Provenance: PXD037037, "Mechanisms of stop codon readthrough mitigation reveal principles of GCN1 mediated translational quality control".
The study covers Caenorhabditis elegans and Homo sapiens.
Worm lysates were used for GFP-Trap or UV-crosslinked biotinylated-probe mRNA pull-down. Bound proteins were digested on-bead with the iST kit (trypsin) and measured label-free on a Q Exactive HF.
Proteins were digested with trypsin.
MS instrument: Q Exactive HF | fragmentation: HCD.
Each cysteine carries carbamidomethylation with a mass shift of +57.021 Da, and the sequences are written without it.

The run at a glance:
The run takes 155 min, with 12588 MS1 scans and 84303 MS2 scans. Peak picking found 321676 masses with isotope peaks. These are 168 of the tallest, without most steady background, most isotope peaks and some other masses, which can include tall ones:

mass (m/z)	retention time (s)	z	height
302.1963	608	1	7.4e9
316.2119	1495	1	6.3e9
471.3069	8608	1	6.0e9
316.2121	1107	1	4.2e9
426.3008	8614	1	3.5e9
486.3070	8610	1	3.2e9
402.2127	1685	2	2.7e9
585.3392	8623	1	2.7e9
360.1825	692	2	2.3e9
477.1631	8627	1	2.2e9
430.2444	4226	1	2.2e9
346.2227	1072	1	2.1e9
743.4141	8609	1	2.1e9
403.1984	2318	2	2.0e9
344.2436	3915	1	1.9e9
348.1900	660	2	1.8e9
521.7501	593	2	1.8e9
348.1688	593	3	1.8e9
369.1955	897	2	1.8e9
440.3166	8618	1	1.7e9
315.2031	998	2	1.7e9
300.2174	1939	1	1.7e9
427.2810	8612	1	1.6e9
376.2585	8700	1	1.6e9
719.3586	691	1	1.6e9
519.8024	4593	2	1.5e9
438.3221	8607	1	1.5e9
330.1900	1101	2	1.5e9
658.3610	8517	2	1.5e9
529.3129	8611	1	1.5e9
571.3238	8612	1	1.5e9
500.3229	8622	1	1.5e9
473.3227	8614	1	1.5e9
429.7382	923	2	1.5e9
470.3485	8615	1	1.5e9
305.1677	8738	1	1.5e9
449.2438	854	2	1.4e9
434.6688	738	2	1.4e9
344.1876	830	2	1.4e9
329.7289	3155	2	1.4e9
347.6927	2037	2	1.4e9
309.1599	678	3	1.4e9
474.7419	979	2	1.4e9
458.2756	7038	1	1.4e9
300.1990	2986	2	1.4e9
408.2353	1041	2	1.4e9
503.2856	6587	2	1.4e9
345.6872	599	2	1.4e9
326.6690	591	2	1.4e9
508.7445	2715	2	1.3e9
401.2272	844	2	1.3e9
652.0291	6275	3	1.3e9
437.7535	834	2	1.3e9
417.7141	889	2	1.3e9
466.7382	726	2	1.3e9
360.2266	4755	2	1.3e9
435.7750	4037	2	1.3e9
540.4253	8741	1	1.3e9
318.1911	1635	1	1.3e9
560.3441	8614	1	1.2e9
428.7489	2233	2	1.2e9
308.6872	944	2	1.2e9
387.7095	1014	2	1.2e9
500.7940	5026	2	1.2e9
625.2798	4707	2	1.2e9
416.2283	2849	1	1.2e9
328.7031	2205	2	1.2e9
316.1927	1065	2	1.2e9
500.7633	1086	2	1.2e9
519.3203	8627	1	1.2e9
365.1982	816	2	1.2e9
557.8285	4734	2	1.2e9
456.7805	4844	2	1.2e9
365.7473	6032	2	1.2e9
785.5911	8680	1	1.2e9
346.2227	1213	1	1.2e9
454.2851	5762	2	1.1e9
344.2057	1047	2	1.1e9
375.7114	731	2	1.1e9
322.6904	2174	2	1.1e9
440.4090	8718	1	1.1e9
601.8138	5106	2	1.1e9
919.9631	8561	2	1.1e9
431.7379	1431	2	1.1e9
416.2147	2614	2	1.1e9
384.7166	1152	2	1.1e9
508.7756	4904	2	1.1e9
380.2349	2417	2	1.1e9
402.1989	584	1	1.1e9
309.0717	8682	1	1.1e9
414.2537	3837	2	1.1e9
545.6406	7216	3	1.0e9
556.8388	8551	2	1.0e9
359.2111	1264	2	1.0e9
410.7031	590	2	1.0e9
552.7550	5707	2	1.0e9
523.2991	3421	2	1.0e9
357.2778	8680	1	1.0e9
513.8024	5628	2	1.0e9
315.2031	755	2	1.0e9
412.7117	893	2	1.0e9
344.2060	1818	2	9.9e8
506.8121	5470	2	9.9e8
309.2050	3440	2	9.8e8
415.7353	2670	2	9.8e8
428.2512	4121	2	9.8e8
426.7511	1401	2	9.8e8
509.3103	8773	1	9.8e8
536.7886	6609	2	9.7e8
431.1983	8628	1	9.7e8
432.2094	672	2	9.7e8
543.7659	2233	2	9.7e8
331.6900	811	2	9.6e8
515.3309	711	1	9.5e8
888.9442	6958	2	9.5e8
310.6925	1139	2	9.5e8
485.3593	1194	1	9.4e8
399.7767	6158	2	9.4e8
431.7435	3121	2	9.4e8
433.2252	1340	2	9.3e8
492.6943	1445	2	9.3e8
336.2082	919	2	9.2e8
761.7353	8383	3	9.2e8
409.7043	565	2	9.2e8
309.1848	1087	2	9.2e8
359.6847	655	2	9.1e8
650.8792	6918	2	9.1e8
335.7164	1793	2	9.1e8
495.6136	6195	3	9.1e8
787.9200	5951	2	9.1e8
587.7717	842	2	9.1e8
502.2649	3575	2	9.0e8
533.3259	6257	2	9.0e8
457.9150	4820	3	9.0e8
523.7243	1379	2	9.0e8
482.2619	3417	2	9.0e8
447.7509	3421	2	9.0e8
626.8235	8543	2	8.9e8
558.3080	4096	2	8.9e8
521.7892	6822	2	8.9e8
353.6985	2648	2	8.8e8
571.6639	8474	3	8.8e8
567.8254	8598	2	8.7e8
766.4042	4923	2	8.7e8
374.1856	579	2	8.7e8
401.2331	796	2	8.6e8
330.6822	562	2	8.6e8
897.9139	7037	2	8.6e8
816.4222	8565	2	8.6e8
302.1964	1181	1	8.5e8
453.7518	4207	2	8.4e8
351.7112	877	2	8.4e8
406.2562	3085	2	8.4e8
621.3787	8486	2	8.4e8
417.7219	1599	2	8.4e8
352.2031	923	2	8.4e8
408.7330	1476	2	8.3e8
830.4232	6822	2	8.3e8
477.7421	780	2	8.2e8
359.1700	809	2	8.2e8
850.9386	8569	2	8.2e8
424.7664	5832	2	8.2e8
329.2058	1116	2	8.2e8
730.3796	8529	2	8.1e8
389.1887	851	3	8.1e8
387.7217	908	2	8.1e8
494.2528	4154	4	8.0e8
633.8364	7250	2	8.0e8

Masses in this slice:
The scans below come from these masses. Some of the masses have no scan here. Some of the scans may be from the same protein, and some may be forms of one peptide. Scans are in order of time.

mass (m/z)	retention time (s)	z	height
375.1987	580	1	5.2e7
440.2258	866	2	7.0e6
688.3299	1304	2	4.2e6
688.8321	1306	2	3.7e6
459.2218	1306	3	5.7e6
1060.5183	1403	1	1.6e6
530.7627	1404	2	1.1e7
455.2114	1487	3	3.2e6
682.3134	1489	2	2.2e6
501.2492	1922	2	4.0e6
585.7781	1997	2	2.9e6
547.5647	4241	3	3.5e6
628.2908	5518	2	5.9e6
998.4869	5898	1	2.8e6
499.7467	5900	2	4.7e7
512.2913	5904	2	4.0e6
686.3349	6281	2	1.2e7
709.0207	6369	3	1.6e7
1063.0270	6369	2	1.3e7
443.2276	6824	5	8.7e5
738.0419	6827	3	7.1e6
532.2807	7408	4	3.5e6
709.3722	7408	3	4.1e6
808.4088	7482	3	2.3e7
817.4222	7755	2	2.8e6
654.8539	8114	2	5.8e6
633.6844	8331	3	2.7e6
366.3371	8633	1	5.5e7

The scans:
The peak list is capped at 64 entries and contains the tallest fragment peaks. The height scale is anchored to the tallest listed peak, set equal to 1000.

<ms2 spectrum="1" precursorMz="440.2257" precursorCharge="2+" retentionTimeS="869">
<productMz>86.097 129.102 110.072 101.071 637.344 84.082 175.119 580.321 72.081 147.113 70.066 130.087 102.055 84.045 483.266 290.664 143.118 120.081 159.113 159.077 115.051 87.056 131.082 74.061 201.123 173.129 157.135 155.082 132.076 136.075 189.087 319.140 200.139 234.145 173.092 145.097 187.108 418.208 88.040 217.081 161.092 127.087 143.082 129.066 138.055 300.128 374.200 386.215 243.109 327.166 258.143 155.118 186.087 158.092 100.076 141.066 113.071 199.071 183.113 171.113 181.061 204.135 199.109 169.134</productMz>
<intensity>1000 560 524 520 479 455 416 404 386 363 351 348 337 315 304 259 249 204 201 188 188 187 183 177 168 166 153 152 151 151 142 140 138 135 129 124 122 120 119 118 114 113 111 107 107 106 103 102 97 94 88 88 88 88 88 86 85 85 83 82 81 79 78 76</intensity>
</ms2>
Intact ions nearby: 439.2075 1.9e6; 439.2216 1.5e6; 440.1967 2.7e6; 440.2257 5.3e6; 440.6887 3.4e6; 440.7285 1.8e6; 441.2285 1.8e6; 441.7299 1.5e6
Peak identities: 175.12 -> y1 +R | 386.22 -> y4 +GGP | 483.27 -> y5 +P | 580.32 -> y6 +P | 290.66 -> y6++ | 637.34 -> y7 +G | 115.05 -> b2 +GG | 243.11 -> b3 +Q | 300.13 -> b4 +G | 158.09 -> y1-NH3 | 87.06 -> a2 | 70.07 -> immonium P | 84.05 -> immonium Q-NH3 | 101.07 -> immonium Q
Top hit: GGQGPPGGPR - 99%
Protein: Heterogeneous nuclear ribonucleoprotein K homolog (hrpk-1, P91277)

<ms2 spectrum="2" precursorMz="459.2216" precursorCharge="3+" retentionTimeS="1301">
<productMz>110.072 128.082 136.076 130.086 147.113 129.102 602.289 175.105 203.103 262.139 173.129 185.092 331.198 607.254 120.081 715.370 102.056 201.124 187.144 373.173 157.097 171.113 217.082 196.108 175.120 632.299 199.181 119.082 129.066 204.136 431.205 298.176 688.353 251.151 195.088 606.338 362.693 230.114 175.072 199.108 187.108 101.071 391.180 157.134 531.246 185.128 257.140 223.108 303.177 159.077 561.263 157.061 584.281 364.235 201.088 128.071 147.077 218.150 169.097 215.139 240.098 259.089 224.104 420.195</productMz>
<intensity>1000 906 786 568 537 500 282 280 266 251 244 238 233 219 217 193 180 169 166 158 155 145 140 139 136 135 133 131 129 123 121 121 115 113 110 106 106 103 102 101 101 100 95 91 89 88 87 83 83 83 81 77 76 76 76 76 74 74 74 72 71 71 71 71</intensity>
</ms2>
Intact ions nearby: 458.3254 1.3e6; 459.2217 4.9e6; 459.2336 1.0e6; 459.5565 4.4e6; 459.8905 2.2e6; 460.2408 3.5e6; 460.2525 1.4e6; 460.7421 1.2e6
Peak identities: 147.11 -> y1 +K | 262.14 -> y2 +D | 391.18 -> y3 +E | 607.25 -> y5 +SE | 364.24 -> b3 +IIH | 606.34 -> b6 +GQG | 129.10 -> y1-H2O | 130.09 -> y1-NH3 | 373.17 -> y3-H2O | 199.18 -> a2 | 101.07 -> immonium Q | 102.06 -> immonium E | 110.07 -> immonium H | 136.08 -> immonium Y
Top hit: IIHGQGYSEEDK - 99%
Protein: Guanine nucleotide-binding protein subunit alpha (egl-30, G5EGU1)

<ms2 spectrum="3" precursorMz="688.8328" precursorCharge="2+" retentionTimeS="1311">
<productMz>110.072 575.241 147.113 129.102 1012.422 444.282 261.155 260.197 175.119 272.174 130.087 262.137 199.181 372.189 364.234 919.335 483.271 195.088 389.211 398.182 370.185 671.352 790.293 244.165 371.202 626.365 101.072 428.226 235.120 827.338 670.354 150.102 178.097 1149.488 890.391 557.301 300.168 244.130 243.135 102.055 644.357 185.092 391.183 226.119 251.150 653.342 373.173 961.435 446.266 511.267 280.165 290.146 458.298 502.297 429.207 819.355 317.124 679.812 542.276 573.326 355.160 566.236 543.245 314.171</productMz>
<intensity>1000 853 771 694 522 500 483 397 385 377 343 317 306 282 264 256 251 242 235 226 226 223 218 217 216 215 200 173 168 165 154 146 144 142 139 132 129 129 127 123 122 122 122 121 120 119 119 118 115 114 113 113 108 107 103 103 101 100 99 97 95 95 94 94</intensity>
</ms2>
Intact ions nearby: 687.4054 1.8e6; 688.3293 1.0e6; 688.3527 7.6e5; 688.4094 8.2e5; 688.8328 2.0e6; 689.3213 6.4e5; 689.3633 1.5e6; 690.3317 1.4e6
Peak identities: 147.11 -> y1 +K | 262.14 -> y2 +D | 391.18 -> y3 +E | 827.34 -> y7 | 1012.42 -> y9 +GQ | 1149.49 -> y10 +H | 575.24 -> y10++ | 364.23 -> b3 +IIH | 129.10 -> y1-H2O | 130.09 -> y1-NH3 | 244.13 -> y2-H2O | 373.17 -> y3-H2O | 566.24 -> y10-H2O++ | 199.18 -> a2 | 679.81 -> precursor-NH3++ | 101.07 -> immonium Q | 102.06 -> immonium E | 110.07 -> immonium H
Top hit: IIHGQGYSEEDK at M+1 - 99%
Protein: Guanine nucleotide-binding protein subunit alpha (egl-30, G5EGU1)

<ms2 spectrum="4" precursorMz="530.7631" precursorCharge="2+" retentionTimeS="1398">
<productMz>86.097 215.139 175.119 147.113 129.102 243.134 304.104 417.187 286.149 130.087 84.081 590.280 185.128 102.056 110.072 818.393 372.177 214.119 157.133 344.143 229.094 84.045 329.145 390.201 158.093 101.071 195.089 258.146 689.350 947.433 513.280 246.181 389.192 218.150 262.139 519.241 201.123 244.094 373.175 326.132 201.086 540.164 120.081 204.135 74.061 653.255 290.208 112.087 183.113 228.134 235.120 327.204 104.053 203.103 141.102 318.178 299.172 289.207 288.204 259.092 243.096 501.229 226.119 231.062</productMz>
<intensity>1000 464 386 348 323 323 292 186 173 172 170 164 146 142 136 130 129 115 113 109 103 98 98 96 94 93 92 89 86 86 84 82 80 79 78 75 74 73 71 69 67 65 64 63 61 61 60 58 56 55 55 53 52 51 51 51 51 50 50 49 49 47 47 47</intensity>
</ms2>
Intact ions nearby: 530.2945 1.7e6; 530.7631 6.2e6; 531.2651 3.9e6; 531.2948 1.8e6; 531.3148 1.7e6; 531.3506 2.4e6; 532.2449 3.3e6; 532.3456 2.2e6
Peak identities: 147.11 -> y1 +K | 262.14 -> y2 +D | 390.20 -> y3 +Q | 519.24 -> y4 +E | 590.28 -> y5 +A | 689.35 -> y6 +V | 818.39 -> y7 +E | 947.43 -> y8 +E | 243.13 -> b2 +IE | 372.18 -> b3 +E | 129.10 -> y1-H2O | 130.09 -> y1-NH3 | 373.18 -> y3-NH3 | 501.23 -> y4-H2O | 215.14 -> a2 | 201.09 -> int. AE | 244.09 -> int. QD | 259.09 -> int. EE | 329.15 -> int. AEQ | 84.05 -> immonium E-H2O | 84.08 -> immonium K-NH3 | 86.10 -> immonium L/I | 101.07 -> immonium Q | 102.06 -> immonium E
Top hit: IEEVAEQDK - 99%
Protein: Calponin homology domain-containing protein (chdp-1, P91027)

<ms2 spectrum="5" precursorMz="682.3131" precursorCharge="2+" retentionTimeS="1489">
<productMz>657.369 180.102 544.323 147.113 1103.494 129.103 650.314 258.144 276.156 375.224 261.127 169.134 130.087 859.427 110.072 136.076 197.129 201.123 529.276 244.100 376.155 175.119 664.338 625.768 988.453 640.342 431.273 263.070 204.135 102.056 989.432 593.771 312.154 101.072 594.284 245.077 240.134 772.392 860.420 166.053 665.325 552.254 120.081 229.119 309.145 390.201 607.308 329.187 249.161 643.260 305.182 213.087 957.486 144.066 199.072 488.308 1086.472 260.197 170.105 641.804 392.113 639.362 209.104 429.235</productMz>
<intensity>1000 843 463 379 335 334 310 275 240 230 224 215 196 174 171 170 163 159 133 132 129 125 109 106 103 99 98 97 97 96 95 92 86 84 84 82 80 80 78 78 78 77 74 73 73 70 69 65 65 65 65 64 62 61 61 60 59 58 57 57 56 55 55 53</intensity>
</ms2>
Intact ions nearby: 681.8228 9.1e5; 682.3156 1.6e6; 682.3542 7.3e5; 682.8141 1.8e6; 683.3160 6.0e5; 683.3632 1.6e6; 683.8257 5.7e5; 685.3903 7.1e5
Peak identities: 147.11 -> y1 +K | 431.27 -> y3 +RQ | 657.37 -> y5 +PE | 329.19 -> y5++ | 772.39 -> y6 +D | 859.43 -> y7 +S | 1103.49 -> y9 +DE | 552.25 -> y9++ | 625.77 -> y10++ +M[Oxidation] | 261.13 -> b2 +LM[Oxidation] | 376.16 -> b3 +D | 129.10 -> y1-H2O | 130.09 -> y1-NH3 | 258.14 -> y2-NH3 | 639.36 -> y5-H2O | 640.34 -> y5-NH3 | 1086.47 -> y9-NH3 | 593.77 -> y10-CH4SO++ | 197.13 -> b2-CH4SO | 312.15 -> b3-CH4SO | 643.26 -> b6-CH4SO | 650.31 -> precursor-CH4SO++ | 392.11 -> int. M[Oxidation]DE | 101.07 -> immonium Q | 102.06 -> immonium E
Top hit: LM[Oxidation]DESDPERQK - 99%
Protein: PAT complex subunit CCDC47 (ccdc-47, Q23382)

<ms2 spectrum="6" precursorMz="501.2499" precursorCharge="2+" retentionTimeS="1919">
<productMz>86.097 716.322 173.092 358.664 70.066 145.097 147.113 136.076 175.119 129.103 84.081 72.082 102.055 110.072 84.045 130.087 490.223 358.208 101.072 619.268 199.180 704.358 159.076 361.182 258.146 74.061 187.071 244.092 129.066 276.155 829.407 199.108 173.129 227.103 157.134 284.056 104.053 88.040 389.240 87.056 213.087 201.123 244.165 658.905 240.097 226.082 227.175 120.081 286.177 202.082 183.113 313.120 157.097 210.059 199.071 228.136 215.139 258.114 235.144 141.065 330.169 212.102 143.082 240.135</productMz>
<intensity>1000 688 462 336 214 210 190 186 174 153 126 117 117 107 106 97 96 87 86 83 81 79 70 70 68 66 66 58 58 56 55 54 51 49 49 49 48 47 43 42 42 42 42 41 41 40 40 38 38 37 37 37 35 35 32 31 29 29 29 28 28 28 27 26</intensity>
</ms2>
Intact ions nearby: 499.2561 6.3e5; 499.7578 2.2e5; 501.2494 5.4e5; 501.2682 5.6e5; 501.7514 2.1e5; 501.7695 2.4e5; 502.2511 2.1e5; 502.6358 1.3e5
Peak identities: 175.12 -> y1 +R | 361.18 -> y3 +GE | 490.22 -> y4 +E | 619.27 -> y5 +E | 716.32 -> y6 +P | 358.66 -> y6++ | 829.41 -> y7 +I | 173.09 -> b2 +TA | 286.18 -> b3 +I | 74.06 -> a1 | 145.10 -> a2 | 159.08 -> int. EG-CO | 187.07 -> int. EG | 199.11 -> int. PE-CO | 227.10 -> int. PE | 70.07 -> immonium P | 84.05 -> immonium E-H2O | 86.10 -> immonium L/I | 102.06 -> immonium E
Top hit: TAIPEEGER - 99%
Protein: Calponin homology domain-containing protein (chdp-1, P91027)

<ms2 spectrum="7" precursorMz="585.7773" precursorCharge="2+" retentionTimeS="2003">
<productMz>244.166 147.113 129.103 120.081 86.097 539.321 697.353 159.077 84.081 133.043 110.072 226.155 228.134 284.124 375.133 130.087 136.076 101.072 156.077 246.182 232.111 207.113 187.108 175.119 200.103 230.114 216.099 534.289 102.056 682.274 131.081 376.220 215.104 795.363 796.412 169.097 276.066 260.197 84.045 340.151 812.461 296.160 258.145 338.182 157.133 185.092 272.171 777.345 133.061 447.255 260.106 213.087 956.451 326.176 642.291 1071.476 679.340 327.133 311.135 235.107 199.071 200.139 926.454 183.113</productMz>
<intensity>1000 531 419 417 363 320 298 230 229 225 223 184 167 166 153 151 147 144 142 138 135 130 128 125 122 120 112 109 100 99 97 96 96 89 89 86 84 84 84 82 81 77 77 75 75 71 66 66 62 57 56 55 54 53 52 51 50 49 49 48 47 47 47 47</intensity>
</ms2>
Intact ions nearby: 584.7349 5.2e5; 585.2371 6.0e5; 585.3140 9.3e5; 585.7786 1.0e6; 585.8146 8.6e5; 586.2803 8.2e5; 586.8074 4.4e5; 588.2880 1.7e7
Peak identities: 147.11 -> y1 +K | 376.22 -> y3 +TQ | 447.26 -> y4 +A | 534.29 -> y5 +S | 697.35 -> y6 +Y | 956.45 -> y8 +CV | 1071.48 -> y9 +D | 215.10 -> b2 +VD | 375.13 -> b3 +C | 129.10 -> y1-H2O | 130.09 -> y1-NH3 | 258.15 -> y2-NH3 | 679.34 -> y6-H2O | 187.11 -> a2 | 84.05 -> immonium Q-NH3 | 84.08 -> immonium K-NH3 | 101.07 -> immonium Q | 133.04 -> immonium C(cam) | 136.08 -> immonium Y
Top hit: VDCVYSATQK - 99%
Protein: Alanine--glyoxylate aminotransferase (agxt-1, Q94055)

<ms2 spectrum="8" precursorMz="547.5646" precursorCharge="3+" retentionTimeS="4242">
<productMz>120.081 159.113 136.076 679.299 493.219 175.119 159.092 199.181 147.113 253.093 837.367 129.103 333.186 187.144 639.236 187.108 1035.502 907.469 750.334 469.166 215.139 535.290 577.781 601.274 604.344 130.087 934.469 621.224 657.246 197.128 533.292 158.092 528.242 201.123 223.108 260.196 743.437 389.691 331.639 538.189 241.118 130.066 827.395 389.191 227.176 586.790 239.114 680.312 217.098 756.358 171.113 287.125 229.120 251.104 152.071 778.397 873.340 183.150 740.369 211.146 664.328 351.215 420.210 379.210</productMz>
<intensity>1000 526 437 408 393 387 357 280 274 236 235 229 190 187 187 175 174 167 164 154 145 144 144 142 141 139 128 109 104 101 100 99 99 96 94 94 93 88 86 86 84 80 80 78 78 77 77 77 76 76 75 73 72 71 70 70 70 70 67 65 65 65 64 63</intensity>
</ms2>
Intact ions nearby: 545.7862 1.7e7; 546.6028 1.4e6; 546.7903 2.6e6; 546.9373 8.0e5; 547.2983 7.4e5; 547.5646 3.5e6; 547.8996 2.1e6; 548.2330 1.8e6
Peak identities: 175.12 -> y1 +R | 333.19 -> y3 +TG | 493.22 -> y4 +C | 679.30 -> y5 +W | 750.33 -> y6 +A | 837.37 -> y7 +S | 253.09 -> b2 +HD | 469.17 -> b4 +TD | 657.25 -> b6 +ST | 158.09 -> y1-NH3 | 331.64 -> y5-NH3++ | 538.19 -> b5-H2O | 639.24 -> b6-H2O | 873.34 -> b8-H2O | 120.08 -> immonium F | 159.09 -> immonium W
Top hit: HDTDSTFSAWCTGR - 99%
Protein: PAT complex subunit CCDC47 (ccdc-47, Q23382)

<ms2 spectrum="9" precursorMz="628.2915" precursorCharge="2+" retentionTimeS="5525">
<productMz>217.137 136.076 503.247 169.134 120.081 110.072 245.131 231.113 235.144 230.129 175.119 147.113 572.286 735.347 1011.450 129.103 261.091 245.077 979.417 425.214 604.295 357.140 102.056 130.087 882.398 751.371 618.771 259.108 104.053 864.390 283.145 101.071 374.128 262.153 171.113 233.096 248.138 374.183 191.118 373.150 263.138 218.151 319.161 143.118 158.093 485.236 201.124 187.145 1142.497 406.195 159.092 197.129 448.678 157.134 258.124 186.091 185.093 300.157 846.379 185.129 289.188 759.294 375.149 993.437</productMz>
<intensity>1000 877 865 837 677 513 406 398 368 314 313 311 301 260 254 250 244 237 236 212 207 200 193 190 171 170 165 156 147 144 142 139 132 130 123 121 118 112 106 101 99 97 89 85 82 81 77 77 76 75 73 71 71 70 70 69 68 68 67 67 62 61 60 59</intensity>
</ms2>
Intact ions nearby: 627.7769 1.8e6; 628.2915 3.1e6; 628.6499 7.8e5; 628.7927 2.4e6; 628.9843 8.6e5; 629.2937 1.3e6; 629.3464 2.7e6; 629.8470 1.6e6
Peak identities: 147.11 -> y1 +K | 319.16 -> y3 +GD | 406.20 -> y4 +S | 503.25 -> y5 +P | 604.30 -> y6 +T | 751.37 -> y7 +F | 882.40 -> y8 +M | 1011.45 -> y9 +E | 1142.50 -> y10 +M | 245.13 -> b2 +IM | 129.10 -> y1-H2O | 130.09 -> y1-NH3 | 485.24 -> y5-H2O | 864.39 -> y8-H2O | 993.44 -> y9-H2O | 217.14 -> a2 | 357.14 -> int. PSGD | 102.06 -> immonium E | 104.05 -> immonium M | 120.08 -> immonium F
Top hit: IMEMFTPSGDK - 99%
Protein: PAT complex subunit CCDC47 (ccdc-47, Q23382)

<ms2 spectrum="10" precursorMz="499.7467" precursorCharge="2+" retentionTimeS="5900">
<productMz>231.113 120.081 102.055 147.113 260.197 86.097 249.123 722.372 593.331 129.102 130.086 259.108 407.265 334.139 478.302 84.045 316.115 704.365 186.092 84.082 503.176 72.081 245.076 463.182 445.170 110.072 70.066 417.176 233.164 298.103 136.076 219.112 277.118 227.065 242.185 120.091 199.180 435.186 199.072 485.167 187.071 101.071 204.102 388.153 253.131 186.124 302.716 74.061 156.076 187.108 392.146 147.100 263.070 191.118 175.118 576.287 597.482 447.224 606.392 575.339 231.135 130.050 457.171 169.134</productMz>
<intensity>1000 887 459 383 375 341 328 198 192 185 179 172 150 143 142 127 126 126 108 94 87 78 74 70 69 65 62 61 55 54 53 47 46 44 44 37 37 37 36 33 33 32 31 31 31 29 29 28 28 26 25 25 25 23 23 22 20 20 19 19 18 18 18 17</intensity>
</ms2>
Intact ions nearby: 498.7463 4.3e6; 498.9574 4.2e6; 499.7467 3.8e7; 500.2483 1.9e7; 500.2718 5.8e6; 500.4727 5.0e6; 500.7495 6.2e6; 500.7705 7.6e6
Peak identities: 147.11 -> y1 +K | 260.20 -> y2 +L | 407.27 -> y3 +F | 478.30 -> y4 +A | 593.33 -> y5 +D | 722.37 -> y6 +E | 277.12 -> b2 +EF | 129.10 -> y1-H2O | 130.09 -> y1-NH3 | 242.19 -> y2-H2O | 704.37 -> y6-H2O | 259.11 -> b2-H2O | 388.15 -> b3-H2O | 503.18 -> b4-H2O | 102.06 -> a1 | 249.12 -> a2 | 187.07 -> int. DA | 191.12 -> int. AF-CO | 219.11 -> int. AF | 227.07 -> int. ED-H2O | 245.08 -> int. ED | 298.10 -> int. EDA-H2O | 316.12 -> int. EDA | 334.14 -> int. DAF | 392.15 -> int. FED | 447.22 -> int. DAFL | 463.18 -> int. FEDA | 84.05 -> immonium E-H2O | 84.08 -> immonium K-NH3 | 86.10 -> immonium L/I | 120.08 -> immonium F
Top hit: EFEDAFLK - 99%
Protein: PAT complex subunit CCDC47 (ccdc-47, Q23382)

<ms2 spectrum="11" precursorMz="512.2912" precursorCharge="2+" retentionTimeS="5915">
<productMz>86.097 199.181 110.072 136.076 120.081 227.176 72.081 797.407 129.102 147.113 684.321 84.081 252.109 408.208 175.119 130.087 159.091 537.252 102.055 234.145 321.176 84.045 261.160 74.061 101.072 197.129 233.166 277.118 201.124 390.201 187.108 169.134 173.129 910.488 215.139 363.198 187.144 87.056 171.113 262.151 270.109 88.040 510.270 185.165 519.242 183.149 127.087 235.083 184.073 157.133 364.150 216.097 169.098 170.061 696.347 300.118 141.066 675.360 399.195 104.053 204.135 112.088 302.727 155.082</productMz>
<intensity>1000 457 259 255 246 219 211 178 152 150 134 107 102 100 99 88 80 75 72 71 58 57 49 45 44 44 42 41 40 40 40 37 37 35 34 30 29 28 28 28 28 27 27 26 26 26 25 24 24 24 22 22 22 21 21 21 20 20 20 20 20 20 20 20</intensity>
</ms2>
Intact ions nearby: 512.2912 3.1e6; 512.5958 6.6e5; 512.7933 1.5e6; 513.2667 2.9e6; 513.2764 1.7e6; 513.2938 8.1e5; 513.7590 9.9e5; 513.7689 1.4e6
Peak identities: 147.11 -> y1 +K | 234.15 -> y2 +S | 321.18 -> y3 +S | 408.21 -> y4 +S | 537.25 -> y5 +E | 684.32 -> y6 +F | 797.41 -> y7 +L | 910.49 -> y8 +L | 227.18 -> b2 +LL | 129.10 -> y1-H2O | 130.09 -> y1-NH3 | 390.20 -> y4-H2O | 519.24 -> y5-H2O | 199.18 -> a2 | 233.17 -> int. LF-CO | 261.16 -> int. LF | 277.12 -> int. FE | 364.15 -> int. FES | 84.05 -> immonium E-H2O | 84.08 -> immonium K-NH3 | 86.10 -> immonium L/I | 102.06 -> immonium E | 120.08 -> immonium F
Top hit: LLLFESSSK - 99%
Protein: Histidine kinase/HSP90-like ATPase domain-containing protein (hsp-75, Q2L6Y6)

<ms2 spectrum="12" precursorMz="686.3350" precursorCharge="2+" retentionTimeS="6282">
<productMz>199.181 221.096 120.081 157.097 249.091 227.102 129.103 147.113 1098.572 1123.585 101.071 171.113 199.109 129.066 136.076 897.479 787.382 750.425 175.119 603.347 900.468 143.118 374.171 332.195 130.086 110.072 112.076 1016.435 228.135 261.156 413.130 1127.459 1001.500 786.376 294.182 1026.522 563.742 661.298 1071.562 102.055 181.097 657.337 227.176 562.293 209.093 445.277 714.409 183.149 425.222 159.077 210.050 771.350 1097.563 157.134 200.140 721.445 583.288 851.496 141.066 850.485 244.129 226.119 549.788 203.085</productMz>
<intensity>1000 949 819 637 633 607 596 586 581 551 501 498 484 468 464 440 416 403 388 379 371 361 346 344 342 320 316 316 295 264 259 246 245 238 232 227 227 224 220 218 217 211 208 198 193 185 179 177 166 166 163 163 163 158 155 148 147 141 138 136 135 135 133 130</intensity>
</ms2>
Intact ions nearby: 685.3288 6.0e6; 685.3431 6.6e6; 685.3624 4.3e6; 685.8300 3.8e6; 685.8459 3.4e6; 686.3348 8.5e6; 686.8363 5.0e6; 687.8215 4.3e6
Peak identities: 147.11 -> y1 +K | 261.16 -> y2 +N | 332.20 -> y3 +A | 445.28 -> y4 +I | 603.35 -> y6 +GT | 897.48 -> y8 +FF | 1026.52 -> y9 +E | 1123.59 -> y10 +P | 562.29 -> y10++ | 249.09 -> b2 +M[Oxidation]T | 129.10 -> y1-H2O | 130.09 -> y1-NH3 | 244.13 -> y2-NH3 | 221.10 -> a2 | 374.17 -> int. PEF | 102.06 -> immonium E | 120.08 -> immonium F
Top hit: M[Oxidation]TPEFFGTIANK - 99%
Protein: Long chain fatty acid elongase 1 (elo-1, G5EEE5)

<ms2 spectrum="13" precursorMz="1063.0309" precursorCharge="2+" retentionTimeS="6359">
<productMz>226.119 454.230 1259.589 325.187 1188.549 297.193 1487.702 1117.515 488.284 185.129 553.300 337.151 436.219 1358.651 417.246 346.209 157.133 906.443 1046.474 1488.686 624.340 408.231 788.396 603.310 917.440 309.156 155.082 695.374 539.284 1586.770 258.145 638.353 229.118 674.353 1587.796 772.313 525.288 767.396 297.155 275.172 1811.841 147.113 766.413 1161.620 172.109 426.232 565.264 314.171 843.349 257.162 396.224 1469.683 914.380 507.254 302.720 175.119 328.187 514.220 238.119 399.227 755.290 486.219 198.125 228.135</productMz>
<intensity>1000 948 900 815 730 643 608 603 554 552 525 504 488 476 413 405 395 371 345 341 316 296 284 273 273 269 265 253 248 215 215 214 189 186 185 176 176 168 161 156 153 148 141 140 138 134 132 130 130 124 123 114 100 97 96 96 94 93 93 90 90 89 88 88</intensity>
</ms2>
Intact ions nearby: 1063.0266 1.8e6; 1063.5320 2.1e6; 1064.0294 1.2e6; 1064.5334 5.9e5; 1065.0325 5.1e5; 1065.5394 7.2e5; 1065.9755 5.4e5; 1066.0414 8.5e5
Peak identities: 147.11 -> y1 +K | 275.17 -> y2 +Q | 346.21 -> y3 +A | 417.25 -> y4 +A | 488.28 -> y5 +A | 603.31 -> y6 +D | 674.35 -> y7 +A | 788.40 -> y8 +N | 917.44 -> y9 +E | 1046.47 -> y10 +E | 1117.52 -> y11 +A | 1188.55 -> y12 +A | 1259.59 -> y13 +A | 1358.65 -> y14 +V | 1487.70 -> y15 +E | 1586.77 -> y16 +V | 906.44 -> y19++ +PGA | 185.13 -> b2 +AL | 314.17 -> b3 +E | 539.28 -> b6 +PGA | 638.35 -> b7 +V | 767.40 -> b8 +E | 257.16 -> y2-H2O | 258.15 -> y2-NH3 | 1469.68 -> y15-H2O | 157.13 -> a2 | 155.08 -> int. PG | 226.12 -> int. PGA | 228.14 -> int. GAV | 229.12 -> int. VE | 325.19 -> int. PGAV | 328.19 -> int. VEV | 399.23 -> int. AVEV | 454.23 -> int. PGAVE | 553.30 -> int. PGAVEV
Top hit: ALEPGAVEVAAAEENADAAAQK - 99%
Protein: Calponin homology domain-containing protein (chdp-1, P91027)

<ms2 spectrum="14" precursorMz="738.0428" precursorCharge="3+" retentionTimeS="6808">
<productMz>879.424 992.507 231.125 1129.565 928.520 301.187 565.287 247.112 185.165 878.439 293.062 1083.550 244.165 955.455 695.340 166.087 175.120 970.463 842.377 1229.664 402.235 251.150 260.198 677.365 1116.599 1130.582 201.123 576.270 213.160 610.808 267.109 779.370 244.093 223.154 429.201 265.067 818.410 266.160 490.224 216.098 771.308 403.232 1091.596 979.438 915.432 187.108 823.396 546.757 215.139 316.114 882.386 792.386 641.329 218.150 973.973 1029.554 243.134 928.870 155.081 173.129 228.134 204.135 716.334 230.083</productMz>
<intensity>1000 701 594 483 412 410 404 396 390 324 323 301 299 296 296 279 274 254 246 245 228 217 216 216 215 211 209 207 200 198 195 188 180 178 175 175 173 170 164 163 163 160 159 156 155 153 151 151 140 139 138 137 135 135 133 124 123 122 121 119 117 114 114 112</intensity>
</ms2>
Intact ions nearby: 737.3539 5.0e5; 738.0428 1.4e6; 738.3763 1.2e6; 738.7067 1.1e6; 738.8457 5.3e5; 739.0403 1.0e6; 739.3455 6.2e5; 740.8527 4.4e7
Peak identities: 244.17 -> y2 +PK | 301.19 -> y3 +G | 402.24 -> y4 +T | 677.37 -> y6 +QF | 792.39 -> y7 +D | 879.42 -> y8 +S | 992.51 -> y9 +I | 1129.57 -> y10 +H | 565.29 -> y10++ | 973.97 -> y17++ | 695.34 -> y18+++ +H | 266.16 -> b2 +KH | 823.40 -> b7 | 970.46 -> b8 +F | 1083.55 -> b9 +I | 610.81 -> b10++ +H | 316.11 -> int. EDA | 429.20 -> int. EDAI
Top hit: KHEDAIEFIHISDQFTGPK - 99%
Protein: PAT complex subunit CCDC47 (ccdc-47, Q23382)

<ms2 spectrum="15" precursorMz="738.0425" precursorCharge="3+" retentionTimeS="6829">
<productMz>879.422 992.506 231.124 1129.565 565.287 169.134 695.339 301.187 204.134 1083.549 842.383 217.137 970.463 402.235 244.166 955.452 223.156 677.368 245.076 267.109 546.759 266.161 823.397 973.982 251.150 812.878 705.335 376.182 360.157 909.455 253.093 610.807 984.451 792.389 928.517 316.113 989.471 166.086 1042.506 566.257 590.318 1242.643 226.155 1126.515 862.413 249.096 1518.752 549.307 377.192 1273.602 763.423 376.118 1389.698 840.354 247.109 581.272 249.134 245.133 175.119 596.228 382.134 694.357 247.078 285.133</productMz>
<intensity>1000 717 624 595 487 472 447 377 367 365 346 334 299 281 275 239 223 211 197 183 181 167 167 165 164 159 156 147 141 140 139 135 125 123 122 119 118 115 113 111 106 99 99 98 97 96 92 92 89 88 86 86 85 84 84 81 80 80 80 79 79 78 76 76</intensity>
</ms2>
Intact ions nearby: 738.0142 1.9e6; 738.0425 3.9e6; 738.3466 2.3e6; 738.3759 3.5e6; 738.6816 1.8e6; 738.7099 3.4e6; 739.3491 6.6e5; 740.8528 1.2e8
The same precursor as scan 14 and at about the same time. Shared peaks include scan 14's y6, y7, y8, y9, y10, y10++, y17++ and y18+++.
Peak identities: 244.17 -> y2 +PK | 301.19 -> y3 +G | 402.24 -> y4 +T | 549.31 -> y5 +F | 677.37 -> y6 +Q | 792.39 -> y7 +D | 879.42 -> y8 +S | 992.51 -> y9 +I | 1129.57 -> y10 +H | 565.29 -> y10++ | 1242.64 -> y11 +I | 1518.75 -> y13 +EF | 909.46 -> y16++ +DAI | 973.98 -> y17++ +E | 1042.51 -> y18++ +H | 695.34 -> y18+++ | 266.16 -> b2 +KH | 581.27 -> b5 +EDA | 694.36 -> b6 +I | 823.40 -> b7 +E | 970.46 -> b8 +F | 1083.55 -> b9 +I | 610.81 -> b10++ +H | 226.16 -> y2-H2O | 249.13 -> b2-NH3 | 377.19 -> b3-H2O | 223.16 -> int. IH-CO | 245.08 -> int. ED | 251.15 -> int. IH | 267.11 -> int. HE | 316.11 -> int. EDA | 382.13 -> int. HED
Top hit: KHEDAIEFIHISDQFTGPK - 99%
Protein: PAT complex subunit CCDC47 (ccdc-47, Q23382)

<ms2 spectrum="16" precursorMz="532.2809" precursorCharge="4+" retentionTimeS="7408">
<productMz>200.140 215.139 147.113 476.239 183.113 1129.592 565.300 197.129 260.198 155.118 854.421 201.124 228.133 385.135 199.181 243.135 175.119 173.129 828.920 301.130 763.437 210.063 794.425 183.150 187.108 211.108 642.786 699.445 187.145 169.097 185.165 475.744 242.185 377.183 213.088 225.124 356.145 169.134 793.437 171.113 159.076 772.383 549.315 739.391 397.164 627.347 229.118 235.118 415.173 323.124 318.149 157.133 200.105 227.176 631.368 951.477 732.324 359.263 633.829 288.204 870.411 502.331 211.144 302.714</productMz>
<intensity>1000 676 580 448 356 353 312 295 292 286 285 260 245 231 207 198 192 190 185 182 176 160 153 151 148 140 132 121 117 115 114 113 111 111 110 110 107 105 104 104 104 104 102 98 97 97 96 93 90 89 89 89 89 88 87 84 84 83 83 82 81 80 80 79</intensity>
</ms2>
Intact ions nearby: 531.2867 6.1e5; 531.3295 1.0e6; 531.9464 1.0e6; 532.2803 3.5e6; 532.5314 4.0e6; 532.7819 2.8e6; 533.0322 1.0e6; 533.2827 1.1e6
Peak identities: 147.11 -> y1 +K | 260.20 -> y2 +L | 187.15 -> y3++ +L | 631.37 -> y5 +EE | 794.43 -> y6 +Y | 1129.59 -> y9 +PTH | 565.30 -> y9++ | 633.83 -> y10++ +H | 772.38 -> y12++ +NY | 828.92 -> y13++ +L | 228.13 -> b2 +NI | 242.19 -> y2-H2O | 211.11 -> b2-NH3 | 200.14 -> a2 | 415.17 -> int. NYH
Top hit: NIEILNYHPTHYEELLK - 99%
Protein: glucuronosyltransferase (ugt-12, O01614)
Apparently also in the isolation window: QFTPEEVSAM[Oxidation]VLVK (3+), giving 359.26 -> y3 | 377.18 -> b3 | 732.32 -> b6 | 763.44 -> y7

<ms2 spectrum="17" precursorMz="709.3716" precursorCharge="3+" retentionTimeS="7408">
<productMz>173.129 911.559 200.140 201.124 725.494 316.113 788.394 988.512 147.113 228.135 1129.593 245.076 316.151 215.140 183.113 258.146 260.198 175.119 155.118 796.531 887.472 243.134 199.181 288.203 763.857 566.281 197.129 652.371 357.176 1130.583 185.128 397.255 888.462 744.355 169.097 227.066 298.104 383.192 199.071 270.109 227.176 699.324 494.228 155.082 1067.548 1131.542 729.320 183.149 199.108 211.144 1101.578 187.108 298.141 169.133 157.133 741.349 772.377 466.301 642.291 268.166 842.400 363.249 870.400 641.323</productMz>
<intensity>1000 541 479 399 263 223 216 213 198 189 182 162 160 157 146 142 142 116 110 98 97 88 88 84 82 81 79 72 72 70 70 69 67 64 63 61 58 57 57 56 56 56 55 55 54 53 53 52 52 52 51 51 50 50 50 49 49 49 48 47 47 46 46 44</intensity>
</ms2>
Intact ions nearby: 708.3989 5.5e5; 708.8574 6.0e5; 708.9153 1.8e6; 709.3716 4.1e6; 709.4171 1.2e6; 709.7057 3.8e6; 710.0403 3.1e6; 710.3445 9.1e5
The same neutral mass as scan 16, in a different charge state and at about the same time. Shared peaks include that scan's b2, y1, y2, y9 and y12++.
Peak identities: 147.11 -> y1 +K | 260.20 -> y2 +L | 1129.59 -> y9 | 772.38 -> y12++ +NYH | 228.14 -> b2 +NI | 357.18 -> b3 +E | 763.86 -> y12-NH3++ | 200.14 -> a2
Top hit: NIEILNYHPTHYEELLK - 90%
Protein: glucuronosyltransferase (ugt-12, O01614)

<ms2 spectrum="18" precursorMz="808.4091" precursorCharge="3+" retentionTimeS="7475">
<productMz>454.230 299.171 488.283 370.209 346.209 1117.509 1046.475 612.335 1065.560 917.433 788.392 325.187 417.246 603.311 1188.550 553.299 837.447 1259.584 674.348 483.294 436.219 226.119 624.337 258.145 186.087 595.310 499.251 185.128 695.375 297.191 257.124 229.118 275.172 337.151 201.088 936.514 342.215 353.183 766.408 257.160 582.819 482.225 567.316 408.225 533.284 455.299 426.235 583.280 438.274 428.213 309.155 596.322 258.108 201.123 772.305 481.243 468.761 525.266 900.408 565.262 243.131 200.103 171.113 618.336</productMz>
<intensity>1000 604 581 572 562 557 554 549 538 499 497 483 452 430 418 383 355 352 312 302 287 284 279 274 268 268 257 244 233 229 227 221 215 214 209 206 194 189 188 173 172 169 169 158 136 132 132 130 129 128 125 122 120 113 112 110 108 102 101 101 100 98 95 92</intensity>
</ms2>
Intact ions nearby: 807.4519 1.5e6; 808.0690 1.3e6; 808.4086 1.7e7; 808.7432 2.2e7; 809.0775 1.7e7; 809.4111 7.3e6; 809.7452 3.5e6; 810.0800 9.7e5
Relative to scan 13, the neutral mass is about 298.16 Da heavier. The peaks in common include that scan's y6, y7, y8, y9, y10, y11, y12 and y13. Shifted by that mass: scan 13's b2 to 483.29 (b5 here), b3 to 612.34 (b6 here), b6 to 837.45 (b9 here), b7 to 936.51 (b10 here), b8 to 1065.56 (b11 here).
Peak identities: 275.17 -> y2 +QK | 346.21 -> y3 +A | 417.25 -> y4 +A | 488.28 -> y5 +A | 603.31 -> y6 +D | 674.35 -> y7 +A | 788.39 -> y8 +N | 917.43 -> y9 +E | 1046.48 -> y10 +E | 1117.51 -> y11 +A | 1188.55 -> y12 +A | 1259.58 -> y13 +A | 185.13 -> b2 +LA | 299.17 -> b3 +N | 370.21 -> b4 +A | 483.29 -> b5 +L | 612.34 -> b6 +E | 766.41 -> b8 +PG | 837.45 -> b9 +A | 936.51 -> b10 +V | 1065.56 -> b11 +E | 257.16 -> y2-H2O | 258.15 -> y2-NH3 | 900.41 -> y9-NH3 | 353.18 -> b4-NH3 | 595.31 -> b6-NH3 | 342.22 -> a4 | 455.30 -> a5 | 171.11 -> int. AV | 186.09 -> int. AN | 200.10 -> int. AQ | 201.09 -> int. AE | 201.12 -> int. VE-CO | 226.12 -> int. PGA | 229.12 -> int. VE | 257.12 -> int. ANA | 258.11 -> int. ADA | 325.19 -> int. PGAV | 428.21 -> int. NALE | 454.23 -> int. PGAVE | 553.30 -> int. PGAVEV
Top hit: LANALEPGAVEVAAAEENADAAAQK - 99%
Protein: Calponin homology domain-containing protein (chdp-1, P91027)

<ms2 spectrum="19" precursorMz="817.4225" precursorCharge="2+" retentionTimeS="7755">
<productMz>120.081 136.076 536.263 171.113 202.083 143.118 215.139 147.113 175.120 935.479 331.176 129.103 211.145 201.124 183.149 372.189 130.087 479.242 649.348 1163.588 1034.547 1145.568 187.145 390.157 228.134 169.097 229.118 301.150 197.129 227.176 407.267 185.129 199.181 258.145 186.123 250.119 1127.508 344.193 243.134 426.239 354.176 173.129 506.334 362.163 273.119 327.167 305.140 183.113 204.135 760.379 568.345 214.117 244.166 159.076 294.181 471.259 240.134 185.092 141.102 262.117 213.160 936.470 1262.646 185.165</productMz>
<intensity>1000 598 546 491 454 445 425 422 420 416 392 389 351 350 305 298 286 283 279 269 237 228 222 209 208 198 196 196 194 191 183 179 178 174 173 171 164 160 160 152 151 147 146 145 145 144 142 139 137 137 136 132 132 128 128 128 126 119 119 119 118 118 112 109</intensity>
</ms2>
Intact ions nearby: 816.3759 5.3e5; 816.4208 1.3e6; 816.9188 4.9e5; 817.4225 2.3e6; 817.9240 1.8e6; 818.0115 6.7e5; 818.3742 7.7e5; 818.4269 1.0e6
Peak identities: nothing assigned
Top hit: unknown

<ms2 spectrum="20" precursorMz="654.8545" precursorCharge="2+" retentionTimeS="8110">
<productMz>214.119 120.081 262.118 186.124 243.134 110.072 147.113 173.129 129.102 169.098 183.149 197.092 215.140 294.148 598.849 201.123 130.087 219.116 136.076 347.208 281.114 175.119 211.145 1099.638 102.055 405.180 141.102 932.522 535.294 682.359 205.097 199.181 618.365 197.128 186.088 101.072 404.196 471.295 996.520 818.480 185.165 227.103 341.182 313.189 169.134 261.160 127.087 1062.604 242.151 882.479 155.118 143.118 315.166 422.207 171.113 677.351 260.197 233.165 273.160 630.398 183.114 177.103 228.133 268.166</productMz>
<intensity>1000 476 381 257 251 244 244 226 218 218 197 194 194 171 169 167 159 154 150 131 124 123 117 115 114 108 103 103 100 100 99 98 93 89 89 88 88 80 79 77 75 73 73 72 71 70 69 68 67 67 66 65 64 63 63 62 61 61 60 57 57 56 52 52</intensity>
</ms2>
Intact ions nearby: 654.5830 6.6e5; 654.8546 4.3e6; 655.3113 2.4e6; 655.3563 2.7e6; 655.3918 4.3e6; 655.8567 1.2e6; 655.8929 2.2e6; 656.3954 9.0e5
Peak identities: 147.11 -> y1 +K | 294.15 -> y2 +M[Oxidation] | 422.21 -> y3 +Q | 535.29 -> y4 +L | 682.36 -> y5 +F | 882.48 -> y7 +SL | 996.52 -> y8 +N | 214.12 -> b2 +VN | 313.19 -> b3 +V | 129.10 -> y1-H2O | 130.09 -> y1-NH3 | 404.20 -> y3-H2O | 405.18 -> y3-NH3 | 471.30 -> y4-CH4SO | 618.37 -> y5-CH4SO | 818.48 -> y7-CH4SO | 932.52 -> y8-CH4SO | 197.09 -> b2-NH3 | 186.12 -> a2 | 315.17 -> int. NSL | 101.07 -> immonium Q | 120.08 -> immonium F
Top hit: VNVNSLFLQM[Oxidation]K - 99%
Protein: PAT complex subunit CCDC47 (ccdc-47, Q23382)

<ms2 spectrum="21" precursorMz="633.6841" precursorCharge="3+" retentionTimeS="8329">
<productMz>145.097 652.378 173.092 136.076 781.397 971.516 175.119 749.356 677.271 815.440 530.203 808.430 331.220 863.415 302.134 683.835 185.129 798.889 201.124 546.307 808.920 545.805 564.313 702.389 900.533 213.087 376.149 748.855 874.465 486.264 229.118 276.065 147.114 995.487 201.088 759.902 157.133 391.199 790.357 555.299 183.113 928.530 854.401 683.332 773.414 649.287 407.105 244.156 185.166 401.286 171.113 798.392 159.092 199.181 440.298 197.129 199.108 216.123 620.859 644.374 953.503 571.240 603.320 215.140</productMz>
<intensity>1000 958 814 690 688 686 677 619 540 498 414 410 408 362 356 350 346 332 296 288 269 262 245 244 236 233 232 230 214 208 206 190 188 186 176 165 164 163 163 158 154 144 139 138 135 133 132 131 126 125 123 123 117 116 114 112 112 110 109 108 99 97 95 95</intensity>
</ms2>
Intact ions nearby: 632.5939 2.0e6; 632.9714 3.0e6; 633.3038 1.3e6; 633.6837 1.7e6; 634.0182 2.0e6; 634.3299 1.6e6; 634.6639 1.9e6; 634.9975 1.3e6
Peak identities: 175.12 -> y1 +R | 401.29 -> y3 +IL | 644.37 -> y5 +QD | 773.41 -> y6 +E | 874.47 -> y7 +T | 971.52 -> y8 +P | 486.26 -> y8++ | 440.30 -> b4 | 652.38 -> b6 +PD | 815.44 -> b7 +Y | 928.53 -> b8 +L | 953.50 -> y8-H2O | 555.30 -> b10-NH3++ | 900.53 -> a8 | 376.15 -> int. PDY | 571.24 -> int. PTEQD | 136.08 -> immonium Y
Top hit: RLAVPDYLPTEQDILR - 99%
Protein: Guanine nucleotide-binding protein subunit alpha (egl-30, G5EGU1)

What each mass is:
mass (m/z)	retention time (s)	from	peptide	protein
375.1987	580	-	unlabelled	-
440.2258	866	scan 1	GGQGPPGGPR	hrpk-1
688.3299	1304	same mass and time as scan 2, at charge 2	IIHGQGYSEEDK	egl-30
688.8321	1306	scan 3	IIHGQGYSEEDK at M+1	egl-30
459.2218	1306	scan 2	IIHGQGYSEEDK	egl-30
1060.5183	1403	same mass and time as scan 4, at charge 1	IEEVAEQDK	chdp-1
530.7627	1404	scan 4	IEEVAEQDK	chdp-1
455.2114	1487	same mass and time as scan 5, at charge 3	LM[Oxidation]DESDPERQK	ccdc-47
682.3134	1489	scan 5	LM[Oxidation]DESDPERQK	ccdc-47
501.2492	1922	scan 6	TAIPEEGER	chdp-1
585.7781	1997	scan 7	VDCVYSATQK	agxt-1
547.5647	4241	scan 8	HDTDSTFSAWCTGR	ccdc-47
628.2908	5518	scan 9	IMEMFTPSGDK	ccdc-47
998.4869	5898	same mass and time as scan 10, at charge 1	EFEDAFLK	ccdc-47
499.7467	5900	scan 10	EFEDAFLK	ccdc-47
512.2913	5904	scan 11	LLLFESSSK	hsp-75
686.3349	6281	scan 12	M[Oxidation]TPEFFGTIANK	elo-1
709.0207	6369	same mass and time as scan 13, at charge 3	ALEPGAVEVAAAEENADAAAQK	chdp-1
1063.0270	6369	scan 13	ALEPGAVEVAAAEENADAAAQK	chdp-1
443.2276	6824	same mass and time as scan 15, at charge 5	KHEDAIEFIHISDQFTGPK	ccdc-47
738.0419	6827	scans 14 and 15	KHEDAIEFIHISDQFTGPK	ccdc-47
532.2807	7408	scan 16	NIEILNYHPTHYEELLK	ugt-12
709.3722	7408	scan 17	NIEILNYHPTHYEELLK	ugt-12
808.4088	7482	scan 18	LANALEPGAVEVAAAEENADAAAQK	chdp-1
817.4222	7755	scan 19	unlabelled	-
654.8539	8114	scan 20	VNVNSLFLQM[Oxidation]K	ccdc-47
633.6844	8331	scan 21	RLAVPDYLPTEQDILR	egl-30
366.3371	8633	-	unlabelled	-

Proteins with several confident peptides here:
- Scans 2, 3 and 21: 2 peptides of Guanine nucleotide-binding protein subunit alpha (egl-30, G5EGU1). These scans cover residues 55-66 and 162-177 of its 355 residues.
- Scans 4, 6, 13 and 18: 4 peptides of Calponin homology domain-containing protein (chdp-1, P91027). These scans cover residues 8-16, 134-142 and 170-194 of its 338 residues.
- Scans 5, 8, 9, 10, 14, 15 and 20: 6 peptides of PAT complex subunit CCDC47 (ccdc-47, Q23382). These scans cover residues 167-191, 202-212, 292-310, 376-383 and 408-418 of its 442 residues.